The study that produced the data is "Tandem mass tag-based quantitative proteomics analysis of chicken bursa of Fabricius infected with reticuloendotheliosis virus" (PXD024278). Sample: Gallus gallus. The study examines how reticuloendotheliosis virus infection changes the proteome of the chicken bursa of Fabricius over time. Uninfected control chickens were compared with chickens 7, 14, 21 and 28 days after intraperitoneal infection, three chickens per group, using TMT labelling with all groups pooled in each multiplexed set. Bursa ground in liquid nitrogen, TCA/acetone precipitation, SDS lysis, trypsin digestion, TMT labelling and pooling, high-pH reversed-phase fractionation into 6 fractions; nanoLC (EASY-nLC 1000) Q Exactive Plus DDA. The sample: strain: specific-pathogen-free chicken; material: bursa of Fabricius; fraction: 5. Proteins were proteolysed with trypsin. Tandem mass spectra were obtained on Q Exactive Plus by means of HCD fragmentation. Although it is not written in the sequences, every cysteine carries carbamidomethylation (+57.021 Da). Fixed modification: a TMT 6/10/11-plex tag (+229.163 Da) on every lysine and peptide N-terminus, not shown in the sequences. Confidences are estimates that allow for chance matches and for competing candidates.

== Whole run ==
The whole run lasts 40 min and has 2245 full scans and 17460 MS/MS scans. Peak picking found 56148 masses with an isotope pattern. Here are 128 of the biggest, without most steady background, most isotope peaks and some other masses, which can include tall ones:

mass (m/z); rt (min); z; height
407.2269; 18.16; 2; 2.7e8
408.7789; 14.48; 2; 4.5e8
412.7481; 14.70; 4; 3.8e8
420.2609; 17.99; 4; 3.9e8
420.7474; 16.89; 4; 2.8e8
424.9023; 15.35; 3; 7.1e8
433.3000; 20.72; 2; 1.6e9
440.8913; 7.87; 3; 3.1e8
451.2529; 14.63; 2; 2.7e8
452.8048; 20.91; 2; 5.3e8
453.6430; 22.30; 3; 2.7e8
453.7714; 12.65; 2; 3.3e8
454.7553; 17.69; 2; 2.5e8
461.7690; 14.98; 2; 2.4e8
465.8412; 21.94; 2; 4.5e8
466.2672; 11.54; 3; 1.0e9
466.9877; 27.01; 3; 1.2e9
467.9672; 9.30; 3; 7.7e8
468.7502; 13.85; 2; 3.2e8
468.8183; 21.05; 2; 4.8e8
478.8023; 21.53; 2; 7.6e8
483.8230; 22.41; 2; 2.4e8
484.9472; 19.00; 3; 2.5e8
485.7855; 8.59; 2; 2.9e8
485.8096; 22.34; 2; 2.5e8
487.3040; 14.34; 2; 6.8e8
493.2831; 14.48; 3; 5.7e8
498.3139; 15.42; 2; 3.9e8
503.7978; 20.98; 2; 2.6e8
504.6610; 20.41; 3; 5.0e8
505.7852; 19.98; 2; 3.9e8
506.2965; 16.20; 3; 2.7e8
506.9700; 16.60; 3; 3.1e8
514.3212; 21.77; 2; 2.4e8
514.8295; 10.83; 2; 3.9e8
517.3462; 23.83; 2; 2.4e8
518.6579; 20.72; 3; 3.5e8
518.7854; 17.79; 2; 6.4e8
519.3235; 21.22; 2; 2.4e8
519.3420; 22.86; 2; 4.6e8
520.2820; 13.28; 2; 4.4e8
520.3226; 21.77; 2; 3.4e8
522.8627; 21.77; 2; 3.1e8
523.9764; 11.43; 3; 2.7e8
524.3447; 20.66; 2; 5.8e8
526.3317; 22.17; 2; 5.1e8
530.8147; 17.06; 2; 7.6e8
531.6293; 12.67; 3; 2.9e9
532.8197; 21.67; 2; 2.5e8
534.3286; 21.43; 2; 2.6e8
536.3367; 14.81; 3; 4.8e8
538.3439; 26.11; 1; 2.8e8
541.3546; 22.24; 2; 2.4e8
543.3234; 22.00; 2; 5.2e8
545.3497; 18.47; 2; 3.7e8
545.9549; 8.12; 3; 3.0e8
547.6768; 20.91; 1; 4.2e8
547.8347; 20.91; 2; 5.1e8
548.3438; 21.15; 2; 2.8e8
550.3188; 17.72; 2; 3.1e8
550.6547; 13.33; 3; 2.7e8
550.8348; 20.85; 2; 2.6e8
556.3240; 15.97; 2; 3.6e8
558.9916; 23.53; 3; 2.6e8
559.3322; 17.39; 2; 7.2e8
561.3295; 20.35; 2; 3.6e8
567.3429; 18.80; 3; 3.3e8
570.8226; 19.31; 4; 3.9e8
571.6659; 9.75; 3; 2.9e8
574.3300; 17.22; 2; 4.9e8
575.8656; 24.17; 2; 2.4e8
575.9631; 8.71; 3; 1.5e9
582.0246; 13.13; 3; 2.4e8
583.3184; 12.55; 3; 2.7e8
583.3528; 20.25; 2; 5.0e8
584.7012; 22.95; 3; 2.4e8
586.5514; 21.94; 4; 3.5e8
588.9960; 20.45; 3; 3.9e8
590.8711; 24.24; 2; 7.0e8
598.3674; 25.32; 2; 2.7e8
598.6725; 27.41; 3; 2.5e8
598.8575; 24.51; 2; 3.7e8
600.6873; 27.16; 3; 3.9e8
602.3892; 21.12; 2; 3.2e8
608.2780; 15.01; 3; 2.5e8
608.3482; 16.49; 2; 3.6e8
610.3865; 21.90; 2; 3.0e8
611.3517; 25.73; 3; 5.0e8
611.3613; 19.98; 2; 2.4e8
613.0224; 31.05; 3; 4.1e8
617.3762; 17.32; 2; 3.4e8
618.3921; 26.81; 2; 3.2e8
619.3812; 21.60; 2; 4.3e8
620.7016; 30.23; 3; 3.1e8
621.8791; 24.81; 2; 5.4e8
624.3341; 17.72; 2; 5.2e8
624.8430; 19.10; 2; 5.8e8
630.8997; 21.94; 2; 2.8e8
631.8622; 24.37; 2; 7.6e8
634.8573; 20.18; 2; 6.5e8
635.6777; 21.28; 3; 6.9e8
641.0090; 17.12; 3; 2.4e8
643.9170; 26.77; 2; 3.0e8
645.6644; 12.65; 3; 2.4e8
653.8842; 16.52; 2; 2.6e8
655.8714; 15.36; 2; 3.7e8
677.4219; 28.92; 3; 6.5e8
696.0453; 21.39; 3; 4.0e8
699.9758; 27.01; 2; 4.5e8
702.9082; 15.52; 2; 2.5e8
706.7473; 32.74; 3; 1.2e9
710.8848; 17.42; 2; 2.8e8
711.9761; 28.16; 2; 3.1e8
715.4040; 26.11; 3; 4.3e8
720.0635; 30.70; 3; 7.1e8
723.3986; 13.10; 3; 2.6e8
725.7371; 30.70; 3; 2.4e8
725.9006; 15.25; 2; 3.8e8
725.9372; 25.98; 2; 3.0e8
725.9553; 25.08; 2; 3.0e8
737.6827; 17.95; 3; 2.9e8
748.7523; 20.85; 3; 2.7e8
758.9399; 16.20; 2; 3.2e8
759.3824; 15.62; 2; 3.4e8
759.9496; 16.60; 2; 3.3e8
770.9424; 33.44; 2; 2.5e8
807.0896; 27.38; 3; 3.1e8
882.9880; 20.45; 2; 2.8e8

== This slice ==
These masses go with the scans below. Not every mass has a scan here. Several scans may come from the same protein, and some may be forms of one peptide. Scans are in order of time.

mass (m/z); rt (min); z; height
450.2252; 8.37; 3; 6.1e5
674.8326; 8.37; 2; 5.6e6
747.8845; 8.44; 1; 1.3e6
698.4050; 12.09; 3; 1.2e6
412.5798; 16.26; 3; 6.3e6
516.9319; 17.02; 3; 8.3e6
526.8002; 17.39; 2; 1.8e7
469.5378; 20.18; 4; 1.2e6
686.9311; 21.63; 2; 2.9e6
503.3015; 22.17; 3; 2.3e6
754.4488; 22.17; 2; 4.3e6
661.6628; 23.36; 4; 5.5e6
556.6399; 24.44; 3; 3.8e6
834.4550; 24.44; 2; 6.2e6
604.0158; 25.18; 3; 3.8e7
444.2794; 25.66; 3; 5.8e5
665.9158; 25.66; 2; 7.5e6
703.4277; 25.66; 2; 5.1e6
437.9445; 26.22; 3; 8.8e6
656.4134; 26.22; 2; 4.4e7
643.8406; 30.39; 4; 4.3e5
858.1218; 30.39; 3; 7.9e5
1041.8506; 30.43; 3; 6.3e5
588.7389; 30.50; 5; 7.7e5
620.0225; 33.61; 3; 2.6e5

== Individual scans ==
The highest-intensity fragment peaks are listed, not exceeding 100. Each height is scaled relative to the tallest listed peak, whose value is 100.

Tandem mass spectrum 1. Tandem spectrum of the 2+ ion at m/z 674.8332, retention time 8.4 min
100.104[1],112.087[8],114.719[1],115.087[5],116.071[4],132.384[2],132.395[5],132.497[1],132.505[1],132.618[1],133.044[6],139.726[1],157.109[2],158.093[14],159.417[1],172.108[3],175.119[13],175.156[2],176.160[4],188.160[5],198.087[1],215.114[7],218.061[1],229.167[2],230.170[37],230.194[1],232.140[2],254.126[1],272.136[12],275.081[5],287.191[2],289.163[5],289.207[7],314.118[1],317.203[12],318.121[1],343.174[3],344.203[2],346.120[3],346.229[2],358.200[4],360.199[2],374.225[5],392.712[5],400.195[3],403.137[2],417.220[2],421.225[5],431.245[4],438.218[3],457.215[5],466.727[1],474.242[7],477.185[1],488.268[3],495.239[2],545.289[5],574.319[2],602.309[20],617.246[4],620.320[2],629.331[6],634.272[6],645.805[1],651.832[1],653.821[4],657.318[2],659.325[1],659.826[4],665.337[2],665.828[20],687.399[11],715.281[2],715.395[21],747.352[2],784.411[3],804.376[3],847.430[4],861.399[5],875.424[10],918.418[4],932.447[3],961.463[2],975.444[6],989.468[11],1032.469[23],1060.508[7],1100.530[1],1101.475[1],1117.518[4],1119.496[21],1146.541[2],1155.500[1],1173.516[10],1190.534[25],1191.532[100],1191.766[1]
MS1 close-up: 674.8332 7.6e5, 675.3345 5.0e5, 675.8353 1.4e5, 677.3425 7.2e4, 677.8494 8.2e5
Proposed sequence: SGGGGGICGGAGGR - 99%
Source protein: IF rod domain-containing protein (LOC100857659, A0A8V0ZSK6)
Fragment annotation: y1 175.119 | y2 232.140 | y3 289.163 | y4 360.199 | y5 417.220 | y6 474.242 | y7 634.272 | y8 747.352 | y9 804.376 | y10 861.399 | y11 918.418 | y12 975.444 | y13 1032.469 | b1 317.203 | b2 374.225 | b3 431.245 | b4 488.268 | b5 545.289 | b6 602.309 | b7 715.395 | b8 875.424 | b9 932.447 | b10 989.468 | b11 1060.508 | b12 1117.518 | y1-H2O 157.109 | y1-NH3 158.093 | y2-NH3 215.114 | y3-NH3 272.136 | y4-NH3 343.174 | y5-NH3 400.195 | y6-NH3 457.215 | y7-NH3 617.246 | a1 289.207 | a2 346.229 | a6 574.319 | a7 687.399 | a8 847.430 | parent-H2O^2 665.828 | int(CG) 218.061 | int(CGG) 275.081 | int(CGGA) 346.120 | immonium R-NH3 112.087 | immonium C(cam) 133.044 | intact tag 230.170

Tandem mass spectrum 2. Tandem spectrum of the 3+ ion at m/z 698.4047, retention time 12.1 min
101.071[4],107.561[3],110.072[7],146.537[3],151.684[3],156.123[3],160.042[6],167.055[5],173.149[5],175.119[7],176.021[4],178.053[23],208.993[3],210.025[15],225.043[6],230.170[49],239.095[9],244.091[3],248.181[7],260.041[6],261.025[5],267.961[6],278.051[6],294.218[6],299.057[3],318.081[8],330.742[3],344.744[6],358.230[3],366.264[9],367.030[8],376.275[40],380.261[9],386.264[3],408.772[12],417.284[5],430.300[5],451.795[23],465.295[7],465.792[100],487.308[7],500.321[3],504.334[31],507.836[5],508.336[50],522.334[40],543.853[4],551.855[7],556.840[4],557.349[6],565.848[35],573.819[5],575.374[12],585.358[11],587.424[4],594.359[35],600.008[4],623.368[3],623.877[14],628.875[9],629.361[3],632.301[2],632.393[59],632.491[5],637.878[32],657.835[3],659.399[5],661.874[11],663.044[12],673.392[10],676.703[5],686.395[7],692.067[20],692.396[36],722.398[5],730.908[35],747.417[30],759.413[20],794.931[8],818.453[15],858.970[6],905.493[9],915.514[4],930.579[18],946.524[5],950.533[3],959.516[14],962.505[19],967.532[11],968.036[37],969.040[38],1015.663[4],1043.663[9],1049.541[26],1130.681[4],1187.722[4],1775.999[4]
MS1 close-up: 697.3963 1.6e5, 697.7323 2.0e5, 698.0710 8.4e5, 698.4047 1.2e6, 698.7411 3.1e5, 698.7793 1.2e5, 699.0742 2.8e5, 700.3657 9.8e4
Proposed sequence: none found

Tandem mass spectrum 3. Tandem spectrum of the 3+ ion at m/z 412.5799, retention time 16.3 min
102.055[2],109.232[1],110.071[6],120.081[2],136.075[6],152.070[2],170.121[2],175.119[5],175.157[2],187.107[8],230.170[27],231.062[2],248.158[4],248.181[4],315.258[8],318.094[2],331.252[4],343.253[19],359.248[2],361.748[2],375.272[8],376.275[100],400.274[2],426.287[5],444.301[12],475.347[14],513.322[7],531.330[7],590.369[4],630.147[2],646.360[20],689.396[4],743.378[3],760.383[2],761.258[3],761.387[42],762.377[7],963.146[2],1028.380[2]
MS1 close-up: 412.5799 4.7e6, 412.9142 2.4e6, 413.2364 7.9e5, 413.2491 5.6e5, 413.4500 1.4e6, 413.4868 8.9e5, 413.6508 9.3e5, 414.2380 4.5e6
Proposed sequence: LTSDDVK - 80% / ITSDDVK - 20%
Source protein: Small ribosomal subunit protein uS15 (RPS13, Q6ITC7)
Fragment annotation (first sequence): y1 376.275 | y2 475.347 | y3 590.369 | b1 343.253 | b2 444.301 | b3 531.330 | b4 646.360 | b5 761.387 | y1-NH3 359.248 | b2-H2O 426.287 | b3-H2O 513.322 | b5-H2O 743.378 | a1 315.258 | int(DD) 231.062 | int(SDD) 318.094 | intact tag 230.170

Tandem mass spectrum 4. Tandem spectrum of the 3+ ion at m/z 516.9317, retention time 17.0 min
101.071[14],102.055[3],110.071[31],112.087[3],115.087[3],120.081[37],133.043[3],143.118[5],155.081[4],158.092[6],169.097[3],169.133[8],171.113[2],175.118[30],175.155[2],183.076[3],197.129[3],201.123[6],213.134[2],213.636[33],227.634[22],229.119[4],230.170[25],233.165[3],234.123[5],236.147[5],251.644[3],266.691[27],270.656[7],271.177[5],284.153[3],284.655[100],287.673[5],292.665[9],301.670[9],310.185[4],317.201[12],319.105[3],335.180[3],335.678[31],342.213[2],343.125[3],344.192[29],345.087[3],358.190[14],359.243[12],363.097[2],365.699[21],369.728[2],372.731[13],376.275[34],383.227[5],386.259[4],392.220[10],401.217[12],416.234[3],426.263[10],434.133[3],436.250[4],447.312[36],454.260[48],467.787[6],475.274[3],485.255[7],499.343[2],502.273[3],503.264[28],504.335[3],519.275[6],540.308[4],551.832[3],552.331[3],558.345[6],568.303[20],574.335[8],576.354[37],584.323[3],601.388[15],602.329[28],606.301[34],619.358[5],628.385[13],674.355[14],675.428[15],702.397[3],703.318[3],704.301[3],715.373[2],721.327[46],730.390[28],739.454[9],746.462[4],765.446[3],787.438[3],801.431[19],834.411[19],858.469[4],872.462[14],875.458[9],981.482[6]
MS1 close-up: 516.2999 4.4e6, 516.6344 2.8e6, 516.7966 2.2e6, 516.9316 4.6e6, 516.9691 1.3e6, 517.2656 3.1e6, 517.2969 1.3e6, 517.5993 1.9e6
Proposed sequence: SHNFLDSCALR - 99%
Source protein: Zinc finger CCCH-type containing, antiviral 1 (ZC3HAV1, A0A8V0ZRG1)
Fragment annotation: y1 175.118 | y3 359.243 | y4 519.275 | y5 606.301 | y6 721.327 | y7 834.411 | y8 981.482 | b1 317.201 | b2 454.260 | b2^2 227.634 | b3 568.303 | b3^2 284.655 | b4 715.373 | b4^2 358.190 | y1-NH3 158.092 | y2-NH3 271.177 | y3-NH3 342.213 | y6-H2O 703.318 | y6-NH3 704.301 | b2-H2O 436.250 | a2 426.263 | a3 540.308 | int(SCA) 319.105 | int(DSC-H2O) 345.087 | int(DSC) 363.097 | int(DSCA) 434.133 | immonium H 110.071 | immonium R-NH3 112.087 | immonium F 120.081 | immonium C(cam) 133.043 | intact tag 230.170

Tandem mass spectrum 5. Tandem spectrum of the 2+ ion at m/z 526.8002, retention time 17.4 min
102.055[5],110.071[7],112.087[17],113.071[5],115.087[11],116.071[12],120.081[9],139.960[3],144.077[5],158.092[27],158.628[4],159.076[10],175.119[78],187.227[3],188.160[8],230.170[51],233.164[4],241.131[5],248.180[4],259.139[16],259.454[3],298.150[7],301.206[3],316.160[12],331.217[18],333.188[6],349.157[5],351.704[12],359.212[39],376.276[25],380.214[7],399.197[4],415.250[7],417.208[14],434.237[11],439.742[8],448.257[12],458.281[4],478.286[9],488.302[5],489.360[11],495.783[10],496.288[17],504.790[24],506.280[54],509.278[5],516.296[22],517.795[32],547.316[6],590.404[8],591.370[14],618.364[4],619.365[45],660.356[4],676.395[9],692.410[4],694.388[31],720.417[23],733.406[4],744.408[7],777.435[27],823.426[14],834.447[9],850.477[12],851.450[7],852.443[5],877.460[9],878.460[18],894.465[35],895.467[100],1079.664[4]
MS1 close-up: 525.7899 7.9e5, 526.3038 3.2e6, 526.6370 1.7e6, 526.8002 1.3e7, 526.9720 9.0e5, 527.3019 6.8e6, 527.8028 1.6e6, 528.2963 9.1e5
Proposed sequence: EFLTGTR - 99%
Source protein: Zinc finger CCCH-type containing, antiviral 1 (ZC3HAV1, A0A8V0ZRG1)
Fragment annotation: y1 175.119 | y3 333.188 | y4 434.237 | y5 547.316 | y6 694.388 | b1 359.212 | b2 506.280 | b3 619.365 | b4 720.417 | b5 777.435 | y1-NH3 158.092 | y2-NH3 259.139 | y3-NH3 316.160 | y4-NH3 417.208 | a1 331.217 | a2 478.286 | a3 591.370 | parent-H2O^2 517.795 | int(TG) 159.076 | immonium E 102.055 | immonium R-NH3 112.087 | immonium F 120.081 | intact tag 230.170

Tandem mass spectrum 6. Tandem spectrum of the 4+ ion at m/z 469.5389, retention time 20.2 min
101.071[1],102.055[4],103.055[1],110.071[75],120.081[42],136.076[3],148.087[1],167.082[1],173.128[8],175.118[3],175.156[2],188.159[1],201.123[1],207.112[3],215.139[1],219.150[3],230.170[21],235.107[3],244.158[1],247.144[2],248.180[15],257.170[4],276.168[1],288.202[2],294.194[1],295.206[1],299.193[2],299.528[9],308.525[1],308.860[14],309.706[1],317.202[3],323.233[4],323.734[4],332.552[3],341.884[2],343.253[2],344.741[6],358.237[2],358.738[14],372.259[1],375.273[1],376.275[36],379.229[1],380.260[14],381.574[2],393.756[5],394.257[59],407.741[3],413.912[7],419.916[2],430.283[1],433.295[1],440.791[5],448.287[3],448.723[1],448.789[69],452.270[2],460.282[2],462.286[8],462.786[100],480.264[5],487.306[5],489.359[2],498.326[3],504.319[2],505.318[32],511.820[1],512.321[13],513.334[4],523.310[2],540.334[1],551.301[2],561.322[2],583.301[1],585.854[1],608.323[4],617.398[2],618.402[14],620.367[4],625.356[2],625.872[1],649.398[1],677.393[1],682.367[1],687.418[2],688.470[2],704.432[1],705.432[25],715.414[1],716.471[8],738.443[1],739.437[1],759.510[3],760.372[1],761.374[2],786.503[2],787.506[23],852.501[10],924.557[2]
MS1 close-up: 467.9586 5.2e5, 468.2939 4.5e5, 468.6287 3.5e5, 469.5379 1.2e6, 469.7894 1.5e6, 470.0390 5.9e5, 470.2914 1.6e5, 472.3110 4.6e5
Proposed sequence: not identified

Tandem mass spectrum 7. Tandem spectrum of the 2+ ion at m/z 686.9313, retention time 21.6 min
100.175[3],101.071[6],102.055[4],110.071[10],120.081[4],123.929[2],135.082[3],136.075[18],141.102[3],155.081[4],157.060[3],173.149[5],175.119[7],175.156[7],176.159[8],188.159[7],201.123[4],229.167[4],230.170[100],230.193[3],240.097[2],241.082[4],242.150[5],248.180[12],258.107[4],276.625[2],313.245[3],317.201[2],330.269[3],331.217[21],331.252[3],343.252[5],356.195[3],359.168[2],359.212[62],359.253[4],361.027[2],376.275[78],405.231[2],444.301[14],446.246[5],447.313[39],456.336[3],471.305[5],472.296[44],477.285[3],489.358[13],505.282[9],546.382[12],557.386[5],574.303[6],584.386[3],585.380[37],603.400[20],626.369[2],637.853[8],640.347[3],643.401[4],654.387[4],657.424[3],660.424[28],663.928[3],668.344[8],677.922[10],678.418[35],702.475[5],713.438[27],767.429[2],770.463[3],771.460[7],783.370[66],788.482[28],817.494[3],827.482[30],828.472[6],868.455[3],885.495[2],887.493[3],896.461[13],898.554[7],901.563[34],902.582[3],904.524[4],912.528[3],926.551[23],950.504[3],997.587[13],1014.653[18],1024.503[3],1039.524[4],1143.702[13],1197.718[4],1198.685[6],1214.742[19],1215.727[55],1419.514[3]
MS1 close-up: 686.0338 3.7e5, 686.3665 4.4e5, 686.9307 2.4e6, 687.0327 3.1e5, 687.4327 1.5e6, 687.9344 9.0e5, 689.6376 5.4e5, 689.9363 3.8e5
Proposed sequence: EILQNVAK - 99%
Source protein: RPTOR independent companion of MTOR complex 2 (RICTOR, A0A8V0YDR8)
Fragment annotation: y1 376.275 | y2 447.313 | y3 546.382 | y4 660.424 | y5 788.482 | y6 901.563 | y7 1014.653 | b1 359.212 | b2 472.296 | b3 585.380 | b4 713.438 | b5 827.482 | b6 926.551 | b7 997.587 | y4-NH3 643.401 | y5-NH3 771.460 | a1 331.217 | a2 444.301 | a3 557.386 | a6 898.554 | parent-H2O^2 677.922 | parent-NH3^2 678.418 | int(LQ) 242.150 | int(LQN) 356.195 | immonium Q 101.071 | immonium E 102.055 | intact tag 230.170

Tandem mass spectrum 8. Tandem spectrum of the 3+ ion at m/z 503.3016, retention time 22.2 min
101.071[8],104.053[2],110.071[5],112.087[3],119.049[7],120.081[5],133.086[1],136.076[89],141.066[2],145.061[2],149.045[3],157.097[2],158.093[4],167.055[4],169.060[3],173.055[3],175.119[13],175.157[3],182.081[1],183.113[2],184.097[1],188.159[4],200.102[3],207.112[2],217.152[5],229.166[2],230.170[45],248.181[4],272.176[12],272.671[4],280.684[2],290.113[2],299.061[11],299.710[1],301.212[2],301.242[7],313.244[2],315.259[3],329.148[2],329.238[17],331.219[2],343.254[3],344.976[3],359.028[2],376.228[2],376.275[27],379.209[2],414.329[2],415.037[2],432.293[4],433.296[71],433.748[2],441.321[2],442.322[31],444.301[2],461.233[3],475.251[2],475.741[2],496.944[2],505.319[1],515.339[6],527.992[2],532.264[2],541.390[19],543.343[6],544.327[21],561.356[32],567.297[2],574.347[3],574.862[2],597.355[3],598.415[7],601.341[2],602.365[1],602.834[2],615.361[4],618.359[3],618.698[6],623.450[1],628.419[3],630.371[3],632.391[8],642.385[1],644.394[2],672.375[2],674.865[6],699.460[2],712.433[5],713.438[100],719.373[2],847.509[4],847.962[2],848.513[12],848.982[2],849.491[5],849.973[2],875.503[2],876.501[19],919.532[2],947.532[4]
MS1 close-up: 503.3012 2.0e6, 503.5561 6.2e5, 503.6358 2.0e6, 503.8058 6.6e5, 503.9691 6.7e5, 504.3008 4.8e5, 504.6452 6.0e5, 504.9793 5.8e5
Proposed sequence: VLVGDYAQGK - 99%
Source protein: Zinc finger CCCH-type containing, antiviral 1 (ZC3HAV1, A0A8V0ZRG1)
Fragment annotation: y1 376.275 | y2 433.296 | y2^2 217.152 | y3 561.356 | y4 632.391 | b1 329.238 | b2 442.322 | b3 541.390 | b4 598.415 | b5 713.438 | b6 876.501 | b7 947.532 | y3-H2O 543.343 | y3-NH3 544.327 | y3-NH3^2 272.671 | y4-NH3 615.361 | y7-H2O^2 475.251 | y7-NH3^2 475.741 | a1 301.242 | a2 414.329 | int(GD-CO) 145.061 | int(VG) 157.097 | int(GD) 173.055 | int(AQ) 200.102 | immonium Q 101.071 | immonium Y 136.076 | intact tag 230.170

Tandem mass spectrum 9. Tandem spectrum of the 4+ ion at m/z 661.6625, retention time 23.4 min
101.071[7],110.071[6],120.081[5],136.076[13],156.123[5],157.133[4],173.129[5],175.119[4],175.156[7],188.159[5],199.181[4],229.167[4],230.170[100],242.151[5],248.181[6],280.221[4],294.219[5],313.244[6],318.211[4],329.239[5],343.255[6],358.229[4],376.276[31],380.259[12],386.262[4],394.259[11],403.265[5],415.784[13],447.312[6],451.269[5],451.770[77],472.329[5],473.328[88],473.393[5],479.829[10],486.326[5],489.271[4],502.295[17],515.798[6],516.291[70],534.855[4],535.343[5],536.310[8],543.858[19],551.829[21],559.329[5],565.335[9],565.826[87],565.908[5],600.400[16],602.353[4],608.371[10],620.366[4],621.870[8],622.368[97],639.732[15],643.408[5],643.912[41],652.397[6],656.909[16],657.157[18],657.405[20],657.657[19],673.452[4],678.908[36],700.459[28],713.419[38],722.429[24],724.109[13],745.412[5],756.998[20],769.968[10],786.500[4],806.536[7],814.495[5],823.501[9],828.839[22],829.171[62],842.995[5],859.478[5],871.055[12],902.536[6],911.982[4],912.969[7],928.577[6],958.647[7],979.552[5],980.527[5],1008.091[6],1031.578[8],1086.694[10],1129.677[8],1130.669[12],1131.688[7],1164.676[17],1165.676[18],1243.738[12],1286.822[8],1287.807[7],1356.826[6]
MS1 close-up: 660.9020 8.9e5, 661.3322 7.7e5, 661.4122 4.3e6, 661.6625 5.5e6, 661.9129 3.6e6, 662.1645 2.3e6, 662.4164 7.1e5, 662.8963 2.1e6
Proposed sequence: KAEDEVLISIQQKPK picked at isotope +1 - 99%
Source protein: Olfactory marker protein (OMP, A0A8V0X8G8)
Fragment annotation: y1 376.276 | y2 473.328 | y4 958.647 | y4^2 479.829 | y5 1086.694 | y5^2 543.858 | y6^2 600.400 | y7 1286.822 | y7^2 643.912 | y8^2 700.459 | y9^2 756.998 | y10^2 806.536 | y11^2 871.055 | y12^2 928.577 | b1^2 294.219 | b3^2 394.259 | b4 902.536 | b4^2 451.770 | b5 1031.578 | b5^2 516.291 | b6^2 565.826 | b7 1243.738 | b7^2 622.368 | b8 1356.826 | b8^2 678.908 | b9^2 722.429 | b11^2 842.995 | b13^3 724.109 | y5-NH3^2 535.343 | b9-H2O^2 713.419 | b10-H2O^2 769.968 | parent-H2O^4 656.909 | parent-NH3^4 657.157 | int(IQ) 242.151 | int(QK) 486.326 | immonium Q 101.071 | intact tag 230.170 | parent-NH3^4 13C 657.405 | parent-NH3^4 13C2 657.657

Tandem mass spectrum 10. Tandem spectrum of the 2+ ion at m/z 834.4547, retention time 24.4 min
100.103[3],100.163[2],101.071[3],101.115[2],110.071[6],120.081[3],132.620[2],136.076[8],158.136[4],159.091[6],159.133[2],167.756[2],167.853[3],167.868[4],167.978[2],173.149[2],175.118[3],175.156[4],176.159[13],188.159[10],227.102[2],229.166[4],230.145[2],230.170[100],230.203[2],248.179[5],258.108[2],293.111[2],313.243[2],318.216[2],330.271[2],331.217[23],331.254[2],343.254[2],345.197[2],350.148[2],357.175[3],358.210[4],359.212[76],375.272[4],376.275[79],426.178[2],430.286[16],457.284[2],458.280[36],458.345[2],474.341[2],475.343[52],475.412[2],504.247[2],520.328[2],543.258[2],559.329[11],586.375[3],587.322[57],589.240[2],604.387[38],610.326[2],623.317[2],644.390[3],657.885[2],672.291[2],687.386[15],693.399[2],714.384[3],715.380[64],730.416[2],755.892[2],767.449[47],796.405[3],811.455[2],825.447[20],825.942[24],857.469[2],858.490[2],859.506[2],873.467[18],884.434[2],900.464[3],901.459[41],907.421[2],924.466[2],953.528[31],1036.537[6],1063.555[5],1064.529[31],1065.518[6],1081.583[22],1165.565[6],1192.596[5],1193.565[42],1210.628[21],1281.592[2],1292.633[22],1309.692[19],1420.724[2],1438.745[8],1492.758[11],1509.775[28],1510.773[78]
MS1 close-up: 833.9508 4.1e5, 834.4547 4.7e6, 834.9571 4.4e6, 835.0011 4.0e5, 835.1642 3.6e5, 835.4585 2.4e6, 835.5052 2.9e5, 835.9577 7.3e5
Proposed sequence: EVEQWYEVK - 99%
Source protein: IF rod domain-containing protein (LOC100857659, A0A8V0ZSK6)
Fragment annotation: y1 376.275 | y2 475.343 | y3 604.387 | y4 767.449 | y5 953.528 | y6 1081.583 | y7 1210.628 | y8 1309.692 | b1 359.212 | b2 458.280 | b3 587.322 | b4 715.380 | b5 901.459 | b6 1064.529 | b7 1193.565 | b8 1292.633 | y3-H2O 586.375 | b5-NH3 884.434 | a1 331.217 | a2 430.286 | a3 559.329 | a4 687.386 | a5 873.467 | a7 1165.565 | parent-H2O^2 825.447 | parent-NH3^2 825.942 | int(EQ) 258.108 | int(YE) 293.111 | int(WY) 350.148 | int(VEQ) 357.175 | int(VEQW) 543.258 | immonium Q 101.071 | immonium Y 136.076 | immonium W 159.091 | intact tag 230.170

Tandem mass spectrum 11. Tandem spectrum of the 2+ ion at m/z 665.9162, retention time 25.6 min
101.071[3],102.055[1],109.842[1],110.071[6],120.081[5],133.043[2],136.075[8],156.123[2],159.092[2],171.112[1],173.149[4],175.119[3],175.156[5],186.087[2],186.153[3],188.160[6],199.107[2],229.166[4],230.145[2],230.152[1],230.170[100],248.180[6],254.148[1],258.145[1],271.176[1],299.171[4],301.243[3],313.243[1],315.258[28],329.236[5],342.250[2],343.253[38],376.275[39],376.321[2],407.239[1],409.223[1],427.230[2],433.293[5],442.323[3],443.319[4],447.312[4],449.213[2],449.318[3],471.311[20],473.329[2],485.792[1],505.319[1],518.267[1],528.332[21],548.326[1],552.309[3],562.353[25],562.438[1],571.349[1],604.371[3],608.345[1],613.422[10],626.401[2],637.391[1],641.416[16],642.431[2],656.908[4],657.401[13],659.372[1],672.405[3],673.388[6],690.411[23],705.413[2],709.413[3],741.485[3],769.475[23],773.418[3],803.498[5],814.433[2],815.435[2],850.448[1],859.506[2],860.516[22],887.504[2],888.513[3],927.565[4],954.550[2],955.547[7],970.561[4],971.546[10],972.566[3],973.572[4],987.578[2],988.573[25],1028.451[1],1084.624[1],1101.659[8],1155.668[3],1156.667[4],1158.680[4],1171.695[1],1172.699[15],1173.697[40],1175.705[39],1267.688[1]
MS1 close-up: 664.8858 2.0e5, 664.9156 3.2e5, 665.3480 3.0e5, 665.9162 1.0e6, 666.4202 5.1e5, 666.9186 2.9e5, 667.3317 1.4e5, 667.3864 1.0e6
Proposed sequence: IQGIQWK - 99%
Source protein: Olfactory marker protein (OMP, A0A8V0X8G8)
Fragment annotation: y1 376.275 | y2 562.353 | y3 690.411 | y4 803.498 | y5 860.516 | y6 988.573 | b1 343.253 | b2 471.311 | b3 528.332 | b4 641.416 | b5 769.475 | b6 955.547 | y3-H2O 672.405 | y3-NH3 673.388 | y6-NH3 971.546 | a1 315.258 | a2 443.319 | a4 613.422 | parent-H2O^2 656.908 | parent-NH3^2 657.401 | int(GI) 171.112 | int(QG) 186.087 | int(QGI) 299.171 | int(QGIQ) 427.230 | immonium Q 101.071 | immonium W 159.092 | intact tag 230.170

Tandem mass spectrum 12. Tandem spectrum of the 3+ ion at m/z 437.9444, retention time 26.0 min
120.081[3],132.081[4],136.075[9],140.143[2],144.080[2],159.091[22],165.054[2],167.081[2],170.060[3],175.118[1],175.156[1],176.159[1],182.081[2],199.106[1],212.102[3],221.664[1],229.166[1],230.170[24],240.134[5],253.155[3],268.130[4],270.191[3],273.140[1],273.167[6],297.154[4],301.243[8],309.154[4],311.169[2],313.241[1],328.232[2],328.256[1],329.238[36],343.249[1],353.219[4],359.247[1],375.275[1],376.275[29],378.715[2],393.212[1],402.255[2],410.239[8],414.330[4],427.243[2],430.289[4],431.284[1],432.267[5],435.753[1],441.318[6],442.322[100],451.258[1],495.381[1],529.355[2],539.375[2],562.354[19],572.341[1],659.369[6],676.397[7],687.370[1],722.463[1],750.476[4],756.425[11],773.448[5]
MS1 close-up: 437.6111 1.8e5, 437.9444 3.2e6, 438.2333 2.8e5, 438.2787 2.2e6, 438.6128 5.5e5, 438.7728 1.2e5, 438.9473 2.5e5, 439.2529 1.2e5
Proposed sequence: VLPPNWK - 99%
Source protein: Small ribosomal subunit protein uS15 (RPS13, Q6ITC7)
Fragment annotation: y1 376.275 | y2 562.354 | y3 676.397 | y4 773.448 | y5^2 435.753 | b1 329.238 | b2 442.322 | b3 539.375 | b5 750.476 | y1-NH3 359.247 | y2-NH3^2 273.167 | y3-NH3 659.369 | y4-NH3 756.425 | y4-NH3^2 378.715 | y5-NH3^2 427.243 | a1 301.243 | a2 414.330 | parent-NH3^3 432.267 | int(PN) 212.102 | int(PPN) 309.154 | immonium W 159.091 | intact tag 230.170

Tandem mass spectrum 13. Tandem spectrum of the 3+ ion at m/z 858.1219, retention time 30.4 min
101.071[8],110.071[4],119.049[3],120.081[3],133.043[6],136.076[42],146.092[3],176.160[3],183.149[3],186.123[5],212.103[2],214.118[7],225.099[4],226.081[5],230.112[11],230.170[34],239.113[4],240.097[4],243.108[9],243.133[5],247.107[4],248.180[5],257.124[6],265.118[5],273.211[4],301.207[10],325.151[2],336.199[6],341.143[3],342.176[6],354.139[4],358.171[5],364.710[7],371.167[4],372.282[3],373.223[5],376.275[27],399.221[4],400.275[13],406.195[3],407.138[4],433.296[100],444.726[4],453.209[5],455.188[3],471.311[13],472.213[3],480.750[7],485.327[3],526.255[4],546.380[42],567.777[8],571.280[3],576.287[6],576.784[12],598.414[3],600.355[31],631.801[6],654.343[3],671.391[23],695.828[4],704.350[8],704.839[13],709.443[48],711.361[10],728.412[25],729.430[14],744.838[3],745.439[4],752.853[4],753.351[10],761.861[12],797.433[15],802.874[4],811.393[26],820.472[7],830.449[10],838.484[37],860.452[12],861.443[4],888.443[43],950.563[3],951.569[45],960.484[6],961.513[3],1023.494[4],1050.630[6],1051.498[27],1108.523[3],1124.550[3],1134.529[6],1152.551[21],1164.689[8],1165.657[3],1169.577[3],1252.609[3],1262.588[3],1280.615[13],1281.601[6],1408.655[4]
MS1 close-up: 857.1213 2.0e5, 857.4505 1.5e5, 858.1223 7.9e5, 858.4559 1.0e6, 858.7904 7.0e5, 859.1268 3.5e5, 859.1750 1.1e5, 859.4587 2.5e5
Proposed sequence: AVAEAGCYTQQNVLEYLGK - 99%
Source protein: DNA-directed RNA polymerase subunit beta (POLR1B, A0A1D5PW04)
Fragment annotation: y1 376.275 | y2 433.296 | y3 546.380 | y4 709.443 | y5 838.484 | y6 951.569 | y7 1050.630 | y8 1164.689 | b1 301.207 | b2 400.275 | b3 471.311 | b4 600.355 | b5 671.391 | b6 728.412 | b7 888.443 | b8 1051.498 | b9 1152.551 | b10 1280.615 | y5-H2O 820.472 | a1 273.211 | a2 372.282 | a7 860.452 | a10 1252.609 | int(NV-CO) 186.123 | int(TQ-H2O) 212.103 | int(NV) 214.118 | int(TQ) 230.112 | int(QN) 243.108 | int(LE) 243.133 | int(YT-H2O) 247.107 | int(QQ) 257.124 | int(YT) 265.118 | int(QNV) 342.176 | int(TQQ) 358.171 | int(QQN) 371.167 | int(LEY) 406.195 | int(TQQN) 472.213 | immonium Q 101.071 | immonium C(cam) 133.043 | immonium Y 136.076 | intact tag 230.170

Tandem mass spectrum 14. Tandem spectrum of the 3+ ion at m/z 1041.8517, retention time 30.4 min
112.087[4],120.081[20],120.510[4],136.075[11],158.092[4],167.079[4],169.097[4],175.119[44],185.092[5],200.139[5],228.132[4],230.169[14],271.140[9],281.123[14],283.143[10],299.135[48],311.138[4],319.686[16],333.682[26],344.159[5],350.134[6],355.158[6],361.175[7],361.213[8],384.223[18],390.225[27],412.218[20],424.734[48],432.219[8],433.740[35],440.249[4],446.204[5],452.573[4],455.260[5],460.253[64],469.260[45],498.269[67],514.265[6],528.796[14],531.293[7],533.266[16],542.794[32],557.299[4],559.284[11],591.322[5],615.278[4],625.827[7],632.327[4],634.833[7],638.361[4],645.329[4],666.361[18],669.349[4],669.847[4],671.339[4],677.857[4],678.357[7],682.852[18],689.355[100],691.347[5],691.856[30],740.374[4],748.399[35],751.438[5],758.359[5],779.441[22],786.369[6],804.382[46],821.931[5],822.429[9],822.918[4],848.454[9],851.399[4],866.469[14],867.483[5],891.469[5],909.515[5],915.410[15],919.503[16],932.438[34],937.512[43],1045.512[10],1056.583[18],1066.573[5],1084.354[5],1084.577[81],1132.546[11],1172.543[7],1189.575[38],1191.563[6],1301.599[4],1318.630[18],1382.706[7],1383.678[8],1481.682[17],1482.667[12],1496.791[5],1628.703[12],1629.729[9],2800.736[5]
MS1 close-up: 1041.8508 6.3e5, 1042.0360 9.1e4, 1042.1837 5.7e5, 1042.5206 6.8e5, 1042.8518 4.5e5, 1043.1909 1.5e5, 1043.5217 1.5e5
Proposed sequence: MHPALSAFPSNIFYEGSLQN(+0.98)GVTAADR - 99%
Source protein: ATP-dependent helicase RENT1 (UPF1, A0A8V1AHU8)
Fragment annotation: y1 175.119 | y4 432.219 | y5 533.266 | y7 689.355 | y8 804.382 | y9 932.438 | y11 1132.546 | y12 1189.575 | y13 1318.630 | y14 1481.682 | b1 361.213 | b2 498.269 | b4 666.361 | b4^2 333.682 | b5 779.441 | b5^2 390.225 | b6 866.469 | b6^2 433.740 | b7 937.512 | b7^2 469.260 | b8 1084.577 | b8^2 542.794 | b9^2 591.322 | b10^2 634.833 | b11 1382.706 | b11^2 691.856 | b12^2 748.399 | b13^2 821.931 | y1-NH3 158.092 | y3-NH3 344.159 | y7-H2O 671.339 | y8-H2O 786.369 | y9-NH3 915.410 | y10-H2O^2 514.265 | y12-NH3 1172.543 | y13-NH3 1301.599 | b6-H2O 848.454 | b6-H2O^2 424.734 | b7-H2O 919.503 | b7-H2O^2 460.253 | b8-H2O 1066.573 | b10-H2O^2 625.827 | b11-H2O^2 682.852 | a4 638.361 | a7 909.515 | a8 1056.583 | int(PS-H2O) 167.079 | int(PA) 169.097 | int(PS) 185.092 | int(NI-CO) 200.139 | int(NI) 228.132 | int(PSN-H2O) 281.123 | int(FY-CO) 283.143 | int(PSN) 299.135 | int(FY) 311.138 | int(YEG) 350.134 | int(PSNI) 412.218 | int(PALSA) 440.249 | int(FPSN) 446.204 | int(PSNIF) 559.284 | immonium R-NH3 112.087 | immonium F 120.081 | immonium Y 136.075 | intact tag 230.169 | b13^2 13C 822.429

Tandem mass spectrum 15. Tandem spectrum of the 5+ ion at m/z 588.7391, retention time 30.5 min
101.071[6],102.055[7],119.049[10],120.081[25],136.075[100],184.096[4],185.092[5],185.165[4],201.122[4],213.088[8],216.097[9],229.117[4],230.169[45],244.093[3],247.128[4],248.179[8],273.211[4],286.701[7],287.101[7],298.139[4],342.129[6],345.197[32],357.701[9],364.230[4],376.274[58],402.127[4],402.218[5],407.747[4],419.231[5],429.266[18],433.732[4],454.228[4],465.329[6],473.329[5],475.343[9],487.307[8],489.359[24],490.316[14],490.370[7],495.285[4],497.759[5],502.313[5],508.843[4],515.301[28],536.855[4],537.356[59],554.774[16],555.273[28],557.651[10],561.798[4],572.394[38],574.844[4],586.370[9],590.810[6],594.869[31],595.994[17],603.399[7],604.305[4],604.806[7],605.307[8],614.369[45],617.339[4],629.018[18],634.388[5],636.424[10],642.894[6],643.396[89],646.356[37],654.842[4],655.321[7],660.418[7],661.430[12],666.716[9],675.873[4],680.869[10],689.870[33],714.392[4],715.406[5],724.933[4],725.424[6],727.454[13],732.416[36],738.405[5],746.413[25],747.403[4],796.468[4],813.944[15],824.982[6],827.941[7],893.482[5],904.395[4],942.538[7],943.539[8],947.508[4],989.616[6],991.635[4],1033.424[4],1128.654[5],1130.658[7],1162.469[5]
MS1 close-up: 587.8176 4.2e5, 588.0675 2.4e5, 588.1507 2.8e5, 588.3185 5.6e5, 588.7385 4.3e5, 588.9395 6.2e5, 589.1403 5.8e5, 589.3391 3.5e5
Proposed sequence: no confident match

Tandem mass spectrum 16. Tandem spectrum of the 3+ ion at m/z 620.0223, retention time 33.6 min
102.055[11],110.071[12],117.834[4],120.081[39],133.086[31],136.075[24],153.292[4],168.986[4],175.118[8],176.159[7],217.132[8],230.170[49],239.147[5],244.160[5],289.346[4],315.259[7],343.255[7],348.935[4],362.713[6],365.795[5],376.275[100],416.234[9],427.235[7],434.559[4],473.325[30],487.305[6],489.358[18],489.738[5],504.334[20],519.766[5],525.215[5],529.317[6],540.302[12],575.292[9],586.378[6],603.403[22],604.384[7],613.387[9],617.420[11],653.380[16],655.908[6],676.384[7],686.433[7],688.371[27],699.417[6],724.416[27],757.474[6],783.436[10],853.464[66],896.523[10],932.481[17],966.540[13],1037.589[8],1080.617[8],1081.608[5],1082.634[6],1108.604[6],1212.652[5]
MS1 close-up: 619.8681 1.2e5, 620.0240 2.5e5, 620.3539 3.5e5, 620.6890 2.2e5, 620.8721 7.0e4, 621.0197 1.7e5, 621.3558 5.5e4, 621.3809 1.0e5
Proposed sequence: YFLAELAAM(+15.99)NIK - 99%
Source protein: DNA-directed RNA polymerase subunit beta (POLR1B, A0A1D5PW04)
Fragment annotation: y1 376.275 | y2 489.358 | y3 603.403 | b2 540.302 | b3 653.380 | b4 724.416 | b5 853.464 | b6 966.540 | b7 1037.589 | b8 1108.604 | y3-NH3 586.378 | y5-CH4SO 757.474 | immonium E 102.055 | immonium F 120.081 | immonium Y 136.075 | intact tag 230.170

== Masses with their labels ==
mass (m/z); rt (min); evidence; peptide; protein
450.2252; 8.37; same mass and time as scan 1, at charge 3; SGGGGGICGGAGGR; IF rod domain-containing protein (A0A8V0ZSK6)
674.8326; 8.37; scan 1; SGGGGGICGGAGGR; IF rod domain-containing protein (A0A8V0ZSK6)
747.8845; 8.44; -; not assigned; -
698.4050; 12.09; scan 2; not assigned; -
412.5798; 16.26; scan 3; LTSDDVK (I or L uncertain); RPS13
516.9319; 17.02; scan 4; SHNFLDSCALR; ZC3HAV1
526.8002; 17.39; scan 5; EFLTGTR; ZC3HAV1
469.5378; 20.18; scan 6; not assigned; -
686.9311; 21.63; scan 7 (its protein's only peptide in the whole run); EILQNVAK; RICTOR (rests on one peptide)
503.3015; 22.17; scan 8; VLVGDYAQGK; ZC3HAV1
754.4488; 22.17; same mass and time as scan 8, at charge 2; VLVGDYAQGK; ZC3HAV1
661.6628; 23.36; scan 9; KAEDEVLISIQQKPK picked at isotope +1; OMP
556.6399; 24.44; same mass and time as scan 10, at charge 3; EVEQWYEVK; IF rod domain-containing protein (A0A8V0ZSK6)
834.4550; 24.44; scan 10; EVEQWYEVK; IF rod domain-containing protein (A0A8V0ZSK6)
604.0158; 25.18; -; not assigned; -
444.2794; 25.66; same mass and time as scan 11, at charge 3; IQGIQWK; OMP
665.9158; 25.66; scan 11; IQGIQWK; OMP
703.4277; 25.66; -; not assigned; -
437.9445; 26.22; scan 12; VLPPNWK; RPS13
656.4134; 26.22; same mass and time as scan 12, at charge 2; VLPPNWK; RPS13
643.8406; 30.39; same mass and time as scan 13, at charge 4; AVAEAGCYTQQNVLEYLGK; POLR1B
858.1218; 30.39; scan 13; AVAEAGCYTQQNVLEYLGK; POLR1B
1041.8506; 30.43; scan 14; MHPALSAFPSNIFYEGSLQN(+0.98)GVTAADR; UPF1
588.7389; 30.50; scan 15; not assigned; -
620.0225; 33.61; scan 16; YFLAELAAM(+15.99)NIK; POLR1B

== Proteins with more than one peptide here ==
- Scans 1 and 10: 2 peptides of IF rod domain-containing protein (LOC100857659, A0A8V0ZSK6). These scans cover residues 15-28 and 283-291 of its 505 residues.
- Scans 3 and 12: 2 peptides of Small ribosomal subunit protein uS15 (RPS13, Q6ITC7). These scans cover residues 28-34 and 134-140 of its 151 residues.
- Scans 4, 5 and 8: 3 peptides of Zinc finger CCCH-type containing, antiviral 1 (ZC3HAV1, A0A8V0ZRG1). These scans cover residues 181-191, 287-293 and 649-658 of its 714 residues.
- Scans 9 and 11: 2 peptides of Olfactory marker protein (OMP, A0A8V0X8G8). These scans cover residues 45-51 and 395-409 of its 634 residues.
- Scans 13 and 16: 2 peptides of DNA-directed RNA polymerase subunit beta (POLR1B, A0A1D5PW04). These scans cover residues 270-288 and 1099-1110 of its 1117 residues.